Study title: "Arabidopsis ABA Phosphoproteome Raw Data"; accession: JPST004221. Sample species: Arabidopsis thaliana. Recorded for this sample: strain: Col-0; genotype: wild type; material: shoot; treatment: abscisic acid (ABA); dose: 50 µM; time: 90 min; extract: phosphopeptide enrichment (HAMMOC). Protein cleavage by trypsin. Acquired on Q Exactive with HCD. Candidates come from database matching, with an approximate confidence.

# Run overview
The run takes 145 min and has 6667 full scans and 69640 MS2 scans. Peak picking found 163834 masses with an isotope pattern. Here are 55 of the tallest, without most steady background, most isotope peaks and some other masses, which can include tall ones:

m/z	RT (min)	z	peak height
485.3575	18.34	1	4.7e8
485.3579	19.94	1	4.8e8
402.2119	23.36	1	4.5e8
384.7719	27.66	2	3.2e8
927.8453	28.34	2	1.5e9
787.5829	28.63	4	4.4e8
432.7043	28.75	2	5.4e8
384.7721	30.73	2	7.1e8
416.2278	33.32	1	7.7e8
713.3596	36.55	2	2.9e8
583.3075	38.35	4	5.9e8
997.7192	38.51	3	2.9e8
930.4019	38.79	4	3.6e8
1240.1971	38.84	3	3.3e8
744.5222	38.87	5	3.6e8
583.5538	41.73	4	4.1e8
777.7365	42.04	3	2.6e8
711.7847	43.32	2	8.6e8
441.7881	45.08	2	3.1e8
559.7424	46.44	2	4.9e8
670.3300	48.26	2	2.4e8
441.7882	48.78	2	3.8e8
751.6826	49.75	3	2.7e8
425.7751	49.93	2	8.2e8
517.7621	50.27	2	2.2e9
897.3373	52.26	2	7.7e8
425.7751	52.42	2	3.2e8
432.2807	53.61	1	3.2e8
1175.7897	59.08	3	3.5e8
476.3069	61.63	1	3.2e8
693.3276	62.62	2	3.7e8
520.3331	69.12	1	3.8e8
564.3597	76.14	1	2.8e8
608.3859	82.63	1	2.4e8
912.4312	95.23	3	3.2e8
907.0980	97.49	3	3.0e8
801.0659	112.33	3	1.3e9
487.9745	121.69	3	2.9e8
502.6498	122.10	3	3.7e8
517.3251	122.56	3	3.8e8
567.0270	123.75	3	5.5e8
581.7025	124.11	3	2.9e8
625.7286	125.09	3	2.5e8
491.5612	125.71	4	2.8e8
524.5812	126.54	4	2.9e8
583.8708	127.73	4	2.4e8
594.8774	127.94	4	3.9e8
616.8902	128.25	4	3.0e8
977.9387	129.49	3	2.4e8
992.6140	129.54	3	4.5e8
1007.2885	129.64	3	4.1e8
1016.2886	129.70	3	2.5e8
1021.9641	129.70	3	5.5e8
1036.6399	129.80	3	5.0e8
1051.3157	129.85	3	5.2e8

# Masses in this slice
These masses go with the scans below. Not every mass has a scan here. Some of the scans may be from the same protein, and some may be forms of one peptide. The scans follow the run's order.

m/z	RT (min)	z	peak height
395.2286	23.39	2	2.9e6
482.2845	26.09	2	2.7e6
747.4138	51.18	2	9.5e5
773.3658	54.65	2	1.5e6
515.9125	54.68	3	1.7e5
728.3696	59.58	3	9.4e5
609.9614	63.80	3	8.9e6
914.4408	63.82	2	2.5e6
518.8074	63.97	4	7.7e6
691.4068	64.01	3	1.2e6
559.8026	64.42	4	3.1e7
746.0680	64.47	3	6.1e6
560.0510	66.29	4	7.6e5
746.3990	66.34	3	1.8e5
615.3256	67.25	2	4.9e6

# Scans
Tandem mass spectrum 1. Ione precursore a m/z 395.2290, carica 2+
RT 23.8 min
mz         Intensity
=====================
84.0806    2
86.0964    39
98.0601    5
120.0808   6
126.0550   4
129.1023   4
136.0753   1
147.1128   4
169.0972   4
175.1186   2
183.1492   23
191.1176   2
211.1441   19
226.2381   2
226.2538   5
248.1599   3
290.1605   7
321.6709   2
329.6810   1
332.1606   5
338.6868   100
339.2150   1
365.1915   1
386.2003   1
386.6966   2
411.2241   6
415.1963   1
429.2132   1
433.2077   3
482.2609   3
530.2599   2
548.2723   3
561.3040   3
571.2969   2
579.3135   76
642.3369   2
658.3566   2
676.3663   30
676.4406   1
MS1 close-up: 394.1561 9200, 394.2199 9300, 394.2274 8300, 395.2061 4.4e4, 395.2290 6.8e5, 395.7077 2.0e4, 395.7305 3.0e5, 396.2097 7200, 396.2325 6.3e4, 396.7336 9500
Leading candidate: IPPAYTK
P(correct): 0.95
Ion assignments: 147.11: y1 | 248.16: y2 | 411.22: y3 | 482.26: y4 | 579.31: y5 | 290.16: y5^2 | 676.37: y6 | 338.69: y6^2 | 211.14: b2 | 129.10: y1-H2O | 561.30: y5-H2O | 658.36: y6-H2O | 329.68: y6-H2O^2 | 183.15: a2 | 169.10: int PA | 332.16: int PAY | 429.21: int PPAY | 433.21: int PAYT | 530.26: int PPAYT | 84.08: imm K-NH3 | 86.10: imm L/I | 136.08: imm Y

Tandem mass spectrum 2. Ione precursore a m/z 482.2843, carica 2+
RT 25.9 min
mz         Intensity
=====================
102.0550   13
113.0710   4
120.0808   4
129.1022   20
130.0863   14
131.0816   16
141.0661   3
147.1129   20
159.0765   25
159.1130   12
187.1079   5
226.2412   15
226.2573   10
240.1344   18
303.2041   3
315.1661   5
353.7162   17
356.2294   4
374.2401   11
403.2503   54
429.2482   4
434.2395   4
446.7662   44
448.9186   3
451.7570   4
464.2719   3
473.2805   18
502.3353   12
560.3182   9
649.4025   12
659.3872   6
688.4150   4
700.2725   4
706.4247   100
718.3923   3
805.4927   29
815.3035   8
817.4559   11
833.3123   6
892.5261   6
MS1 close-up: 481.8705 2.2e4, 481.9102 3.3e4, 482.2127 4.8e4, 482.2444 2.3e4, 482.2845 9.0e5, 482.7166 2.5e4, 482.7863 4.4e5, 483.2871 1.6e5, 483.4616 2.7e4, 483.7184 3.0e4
Leading candidate: ASVGFKAGVK
P(correct): 0.99
Ion assignments: 147.11: y1 | 303.20: y3 | 374.24: y4 | 502.34: y5 | 649.40: y6 | 706.42: y7 | 353.72: y7^2 | 805.49: y8 | 403.25: y8^2 | 892.53: y9 | 446.77: y9^2 | 159.08: b2 | 315.17: b4 | 718.39: b8 | 817.46: b9 | 129.10: y1-H2O | 130.09: y1-NH3 | 356.23: y4-H2O | 141.07: b2-H2O | 240.13: b3-H2O | 131.08: a2 | 473.28: precursor-H2O^2 | 159.11: int SV-CO | 187.11: int SV | 120.08: imm F

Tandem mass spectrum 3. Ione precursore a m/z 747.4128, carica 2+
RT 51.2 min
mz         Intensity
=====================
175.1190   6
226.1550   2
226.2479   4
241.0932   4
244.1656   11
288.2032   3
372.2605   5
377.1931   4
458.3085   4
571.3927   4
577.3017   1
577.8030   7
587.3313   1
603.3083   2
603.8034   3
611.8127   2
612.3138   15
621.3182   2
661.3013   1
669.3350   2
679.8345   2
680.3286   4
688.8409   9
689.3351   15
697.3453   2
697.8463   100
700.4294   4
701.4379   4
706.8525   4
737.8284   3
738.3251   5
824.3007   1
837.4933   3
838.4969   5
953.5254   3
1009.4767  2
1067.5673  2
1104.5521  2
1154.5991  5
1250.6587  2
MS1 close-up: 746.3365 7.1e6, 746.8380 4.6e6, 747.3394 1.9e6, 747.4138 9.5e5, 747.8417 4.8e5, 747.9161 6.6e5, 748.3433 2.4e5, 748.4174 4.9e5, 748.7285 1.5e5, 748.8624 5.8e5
Leading candidate: YGRPLLGC(+47.98)TIKPK
P(correct): 0.35
Ion assignments: 244.17: y2 | 372.26: y3 | 377.19: b3 | 587.33: b5 | 1009.48: b9 | 1250.66: b11 | 226.16: y2-H2O | 1104.55: b10-H2O

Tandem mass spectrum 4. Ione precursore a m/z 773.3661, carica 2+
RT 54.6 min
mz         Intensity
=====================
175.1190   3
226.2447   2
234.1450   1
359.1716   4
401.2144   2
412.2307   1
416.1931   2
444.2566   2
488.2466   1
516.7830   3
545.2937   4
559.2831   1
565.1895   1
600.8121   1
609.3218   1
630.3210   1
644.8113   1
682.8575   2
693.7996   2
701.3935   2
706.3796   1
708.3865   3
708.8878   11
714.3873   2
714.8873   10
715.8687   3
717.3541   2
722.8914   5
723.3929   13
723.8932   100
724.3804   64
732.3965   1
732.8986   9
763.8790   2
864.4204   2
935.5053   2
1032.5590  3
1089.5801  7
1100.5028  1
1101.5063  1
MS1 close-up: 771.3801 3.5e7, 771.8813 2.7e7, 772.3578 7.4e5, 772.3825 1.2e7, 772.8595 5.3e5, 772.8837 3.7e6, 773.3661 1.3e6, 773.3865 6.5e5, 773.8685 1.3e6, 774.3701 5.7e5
Leading candidate: T(+79.97)FQGPPHGIQVER
P(correct): 0.99
Ion assignments: 175.12: y1 | 701.39: y6 | 935.51: y8 | 1032.56: y9 | 516.78: y9^2 | 1089.58: y10 | 545.29: y10^2 | 609.32: y11^2 | 682.86: y12^2 | 600.81: y11-NH3^2 | 359.17: b3-H3PO4 | 416.19: b4-H3PO4 | 724.38: precursor-H3PO4^2

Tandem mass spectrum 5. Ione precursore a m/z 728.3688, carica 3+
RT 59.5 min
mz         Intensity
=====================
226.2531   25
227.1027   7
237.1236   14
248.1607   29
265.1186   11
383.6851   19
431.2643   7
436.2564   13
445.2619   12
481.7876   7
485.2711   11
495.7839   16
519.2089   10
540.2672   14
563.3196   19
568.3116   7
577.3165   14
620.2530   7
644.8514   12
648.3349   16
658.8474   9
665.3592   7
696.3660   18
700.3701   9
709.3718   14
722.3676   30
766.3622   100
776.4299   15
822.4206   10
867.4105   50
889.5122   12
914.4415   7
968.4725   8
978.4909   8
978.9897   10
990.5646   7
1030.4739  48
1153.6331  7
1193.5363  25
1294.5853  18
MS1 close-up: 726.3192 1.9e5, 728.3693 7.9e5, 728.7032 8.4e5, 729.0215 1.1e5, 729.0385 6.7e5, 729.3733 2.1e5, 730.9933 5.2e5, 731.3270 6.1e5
Leading candidate: AGVKEYKLTYYTPEYETK
P(correct): 0.99
Ion assignments: 248.16: y2 | 540.27: y4 | 766.36: y6 | 383.69: y6^2 | 867.41: y7 | 1030.47: y8 | 1193.54: y9 | 1294.59: y10 | 914.44: y14^2 | 978.49: y15^2 | 485.27: b5 | 648.33: b6 | 776.43: b7 | 889.51: b8 | 445.26: b8^2 | 990.56: b9 | 495.78: b9^2 | 1153.63: b10 | 577.32: b10^2 | 658.85: b11^2 | 709.37: b12^2 | 822.42: b14^2 | 968.47: b16^2 | 436.26: b8-H2O^2 | 568.31: b10-H2O^2 | 700.37: b12-H2O^2 | 722.37: precursor-H2O^3 | 227.10: int PE | 237.12: int TY-CO | 265.12: int TY | 519.21: int PEYE | 620.25: int PEYET | 978.99: y15^2 M+1

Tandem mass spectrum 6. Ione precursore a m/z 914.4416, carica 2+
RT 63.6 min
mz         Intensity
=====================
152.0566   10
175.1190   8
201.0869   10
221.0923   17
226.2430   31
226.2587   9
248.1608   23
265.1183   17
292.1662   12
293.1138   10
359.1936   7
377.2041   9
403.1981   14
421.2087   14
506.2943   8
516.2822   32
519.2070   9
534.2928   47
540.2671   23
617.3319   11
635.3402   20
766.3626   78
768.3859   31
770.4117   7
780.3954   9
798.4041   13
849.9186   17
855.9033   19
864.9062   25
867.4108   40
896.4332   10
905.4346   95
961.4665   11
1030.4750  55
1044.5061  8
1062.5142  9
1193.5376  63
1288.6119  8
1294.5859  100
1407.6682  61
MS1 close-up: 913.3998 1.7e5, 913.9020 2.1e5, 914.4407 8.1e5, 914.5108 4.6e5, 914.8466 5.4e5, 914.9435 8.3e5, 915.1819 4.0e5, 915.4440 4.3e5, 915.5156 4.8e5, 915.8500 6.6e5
Relative to scan 5, the neutral mass is about 355.22 Da lighter. Shared peaks include scan 5's y2, y4, y6, y7, y8, y9 and y10. Shifted by that mass: that scan's b6 to 293.11 (b2 here), b7 to 421.21 (b3 here), b8 to 534.29 (b4 here), b9 to 635.34 (b5 here), b10 to 798.40 (b6 here).
Leading candidate: EYKLTYYTPEYETK
P(correct): 0.99
Ion assignments: 248.16: y2 | 377.20: y3 | 540.27: y4 | 766.36: y6 | 867.41: y7 | 1030.48: y8 | 1193.54: y9 | 1294.59: y10 | 1407.67: y11 | 768.39: y12^2 | 849.92: y13^2 | 293.11: b2 | 421.21: b3 | 534.29: b4 | 635.34: b5 | 798.40: b6 | 961.47: b7 | 1062.51: b8 | 1288.61: b10 | 359.19: y3-H2O | 403.20: b3-H2O | 516.28: b4-H2O | 617.33: b5-H2O | 780.40: b6-H2O | 1044.51: b8-H2O | 265.12: a2 | 506.29: a4 | 770.41: a6 | 905.43: precursor-H2O^2 | 292.17: int YK | 519.21: int PEYE

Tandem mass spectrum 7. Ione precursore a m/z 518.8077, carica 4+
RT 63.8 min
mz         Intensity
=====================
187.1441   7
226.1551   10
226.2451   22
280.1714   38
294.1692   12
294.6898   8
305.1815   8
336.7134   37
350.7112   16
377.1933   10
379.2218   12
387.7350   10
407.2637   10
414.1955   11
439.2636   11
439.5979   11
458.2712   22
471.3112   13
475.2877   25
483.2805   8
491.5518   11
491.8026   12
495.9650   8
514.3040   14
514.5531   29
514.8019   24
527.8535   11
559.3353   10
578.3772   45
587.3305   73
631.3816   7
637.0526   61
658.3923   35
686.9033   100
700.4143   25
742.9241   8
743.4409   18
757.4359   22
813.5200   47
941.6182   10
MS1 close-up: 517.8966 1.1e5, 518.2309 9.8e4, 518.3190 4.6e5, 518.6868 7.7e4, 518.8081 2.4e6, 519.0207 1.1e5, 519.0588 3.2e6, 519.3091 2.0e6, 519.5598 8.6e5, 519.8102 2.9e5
Leading candidate: YGRPLLGC(+57.02)TIKPKLGLSAK
P(correct): 0.99
Ion assignments: 305.18: y3 | 475.29: y5 | 294.69: y6^2 | 813.52: y8 | 407.26: y8^2 | 941.62: y9 | 471.31: y9^2 | 527.85: y10^2 | 578.38: y11^2 | 658.39: y12^2 | 439.26: y12^3 | 686.90: y13^2 | 458.27: y13^3 | 743.44: y14^2 | 495.97: y14^3 | 637.05: y18^3 | 377.19: b3 | 587.33: b5 | 294.17: b5^2 | 700.41: b6 | 350.71: b6^2 | 757.44: b7 | 379.22: b7^2 | 742.92: b13^2 | 559.34: a5 | 514.30: precursor-H2O^4 | 514.55: precursor-NH3^4 | 226.16: int KP | 439.60: y12^3 M+1 | 514.80: precursor-NH3^4 M+1

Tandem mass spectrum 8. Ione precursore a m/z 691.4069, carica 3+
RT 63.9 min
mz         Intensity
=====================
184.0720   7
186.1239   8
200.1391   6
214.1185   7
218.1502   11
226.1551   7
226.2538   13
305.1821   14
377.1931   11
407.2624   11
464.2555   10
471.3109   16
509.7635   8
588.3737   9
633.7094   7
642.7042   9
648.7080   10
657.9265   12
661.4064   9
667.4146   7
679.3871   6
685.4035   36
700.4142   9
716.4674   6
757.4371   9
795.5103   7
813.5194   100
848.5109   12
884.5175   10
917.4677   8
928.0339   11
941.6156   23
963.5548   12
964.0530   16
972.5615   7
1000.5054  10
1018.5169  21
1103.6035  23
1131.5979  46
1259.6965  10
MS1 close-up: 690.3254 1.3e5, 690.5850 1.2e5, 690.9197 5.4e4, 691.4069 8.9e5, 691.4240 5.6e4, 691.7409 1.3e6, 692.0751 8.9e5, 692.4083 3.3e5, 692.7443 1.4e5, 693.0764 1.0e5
Same neutral mass as scan 7, at another charge and at about the same time. The peaks in common include that scan's b3, b6, b7, y3, y8, y8^2, y9 and y9^2.
Leading candidate: YGRPLLGC(+57.02)TIKPKLGLSAK
P(correct): 0.99
Ion assignments: 218.15: y2 | 305.18: y3 | 588.37: y6 | 716.47: y7 | 813.52: y8 | 407.26: y8^2 | 941.62: y9 | 471.31: y9^2 | 848.51: y16^2 | 377.19: b3 | 700.41: b6 | 757.44: b7 | 917.47: b8 | 1018.52: b9 | 509.76: b9^2 | 1131.60: b10 | 1259.70: b11 | 884.52: b16^2 | 928.03: b17^2 | 963.55: b18^2 | 200.14: y2-H2O | 795.51: y8-H2O | 1000.51: b9-H2O | 1103.60: a10 | 685.40: precursor-H2O^3 | 226.16: int KP | 964.05: b18^2 M+1

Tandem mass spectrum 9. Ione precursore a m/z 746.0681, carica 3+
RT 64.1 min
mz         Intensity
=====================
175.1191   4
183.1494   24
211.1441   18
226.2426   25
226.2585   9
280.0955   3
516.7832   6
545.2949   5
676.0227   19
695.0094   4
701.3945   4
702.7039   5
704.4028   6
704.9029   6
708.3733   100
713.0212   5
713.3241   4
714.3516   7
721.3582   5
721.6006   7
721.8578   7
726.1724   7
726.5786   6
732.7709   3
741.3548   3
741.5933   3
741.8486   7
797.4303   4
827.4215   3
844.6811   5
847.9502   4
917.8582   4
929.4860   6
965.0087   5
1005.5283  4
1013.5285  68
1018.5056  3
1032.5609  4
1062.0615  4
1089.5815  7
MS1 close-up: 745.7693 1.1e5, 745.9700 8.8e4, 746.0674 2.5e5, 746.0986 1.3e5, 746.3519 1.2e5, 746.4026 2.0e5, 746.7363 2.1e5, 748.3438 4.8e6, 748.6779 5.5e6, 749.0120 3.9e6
Compared with scan 1, the neutral mass is about 1446.74 Da heavier. Shared peaks include scan 1's b2. Shifted by that mass, divided by the ion's charge: that scan's y5^2 to 1013.53 (y18^2 here), y6^2 to 1062.06 (y19^2 here).
Leading candidate: IPPAYTKTFQGPPHGIQVER
P(correct): 0.99
Ion assignments: 175.12: y1 | 701.39: y6 | 1032.56: y9 | 516.78: y9^2 | 1089.58: y10 | 545.29: y10^2 | 797.43: y14^2 | 847.95: y15^2 | 929.49: y16^2 | 965.01: y17^2 | 1013.53: y18^2 | 676.02: y18^3 | 1062.06: y19^2 | 708.37: y19^3 | 211.14: b2 | 183.15: a2

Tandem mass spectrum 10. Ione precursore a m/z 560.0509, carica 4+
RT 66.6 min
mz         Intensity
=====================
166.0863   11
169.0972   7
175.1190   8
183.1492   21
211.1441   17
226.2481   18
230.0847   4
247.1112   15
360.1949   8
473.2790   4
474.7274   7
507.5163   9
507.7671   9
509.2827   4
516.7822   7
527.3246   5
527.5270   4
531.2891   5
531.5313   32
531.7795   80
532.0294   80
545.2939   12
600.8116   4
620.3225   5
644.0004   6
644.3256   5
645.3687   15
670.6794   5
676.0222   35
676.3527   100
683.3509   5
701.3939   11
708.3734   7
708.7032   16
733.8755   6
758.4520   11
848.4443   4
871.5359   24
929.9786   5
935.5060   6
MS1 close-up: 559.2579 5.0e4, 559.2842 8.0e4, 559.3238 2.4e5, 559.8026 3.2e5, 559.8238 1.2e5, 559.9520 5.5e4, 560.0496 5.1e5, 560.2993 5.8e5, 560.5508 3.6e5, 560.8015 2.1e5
Compared with scan 9, the neutral mass is about 0.99 Da heavier. The peaks in common include scan 9's b2, y1, y6, y9^2 and y10^2. Moved by the same mass, divided by the ion's charge: that scan's y15^2 to 848.44, y16^2 to 929.98, y18^3 to 676.35, y19^3 to 708.70.
Leading candidate: IPPAYTKTFQ(+0.98)GPPHGIQVER
P(correct): 0.98
Ion assignments: 175.12: y1 | 531.29: y4 | 701.39: y6 | 935.51: y8 | 516.78: y9^2 | 545.29: y10^2 | 683.35: y12^2 | 733.88: y13^2 | 848.44: y15^2 | 929.98: y16^2 | 620.32: y16^3 | 644.00: y17^3 | 676.35: y18^3 | 507.52: y18^4 | 708.70: y19^3 | 531.78: y19^4 | 211.14: b2 | 600.81: y11-H2O^2 | 183.15: a2 | 507.77: y18^4 M+1 | 532.03: y19^4 M+1

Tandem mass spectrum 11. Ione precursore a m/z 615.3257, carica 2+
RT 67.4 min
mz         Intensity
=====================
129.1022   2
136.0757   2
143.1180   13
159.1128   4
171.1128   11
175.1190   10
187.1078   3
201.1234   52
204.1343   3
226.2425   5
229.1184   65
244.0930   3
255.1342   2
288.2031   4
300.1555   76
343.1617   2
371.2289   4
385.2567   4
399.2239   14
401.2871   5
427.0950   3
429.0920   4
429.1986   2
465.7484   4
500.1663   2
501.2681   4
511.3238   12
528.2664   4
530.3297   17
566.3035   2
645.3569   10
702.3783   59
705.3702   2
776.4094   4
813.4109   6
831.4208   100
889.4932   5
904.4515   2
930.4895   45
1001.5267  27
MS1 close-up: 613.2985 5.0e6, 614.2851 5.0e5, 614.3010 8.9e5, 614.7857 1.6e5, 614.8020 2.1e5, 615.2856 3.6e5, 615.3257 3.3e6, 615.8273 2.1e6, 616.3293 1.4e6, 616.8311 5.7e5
Leading candidate: DLATQGNEIIR
P(correct): 0.70
Ion assignments: 175.12: y1 | 288.20: y2 | 401.29: y3 | 530.33: y4 | 501.27: y9^2 | 229.12: b2 | 300.16: b3 | 201.12: a2 | 244.09: int NE

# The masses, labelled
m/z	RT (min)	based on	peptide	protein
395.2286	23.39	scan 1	IPPAYTK	rbcL
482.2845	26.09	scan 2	ASVGFKAGVK	rbcL
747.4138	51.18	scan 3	YGRPLLGC(+47.98)TIKPK (only a guess)	rbcL, if the peptide is right
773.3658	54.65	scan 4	T(+79.97)FQGPPHGIQVER	rbcL
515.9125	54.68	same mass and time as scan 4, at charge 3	T(+79.97)FQGPPHGIQVER	rbcL
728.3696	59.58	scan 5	AGVKEYKLTYYTPEYETK	rbcL
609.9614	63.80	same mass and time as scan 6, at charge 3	EYKLTYYTPEYETK	rbcL
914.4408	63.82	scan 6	EYKLTYYTPEYETK	rbcL
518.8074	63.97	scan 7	YGRPLLGC(+57.02)TIKPKLGLSAK	rbcL
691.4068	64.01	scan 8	YGRPLLGC(+57.02)TIKPKLGLSAK	rbcL
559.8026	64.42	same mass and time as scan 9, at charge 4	IPPAYTKTFQGPPHGIQVER	rbcL
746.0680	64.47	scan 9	IPPAYTKTFQGPPHGIQVER	rbcL
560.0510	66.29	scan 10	IPPAYTKTFQ(+0.98)GPPHGIQVER	rbcL
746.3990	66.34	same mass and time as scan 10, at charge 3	IPPAYTKTFQ(+0.98)GPPHGIQVER	rbcL
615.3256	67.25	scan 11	DLATQGNEIIR (uncertain)	a variant or close relative of rbcL, if the peptide is right

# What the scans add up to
- Scans 1, 2, 4, 5, 6, 7, 8, 9 and 10: 7 peptides of Ribulose bisphosphate carboxylase large chain (rbcL, O03042). These scans cover residues 9-32, 140-159 and 165-183 of its 479 residues. Scans 3 and 11 may belong here too.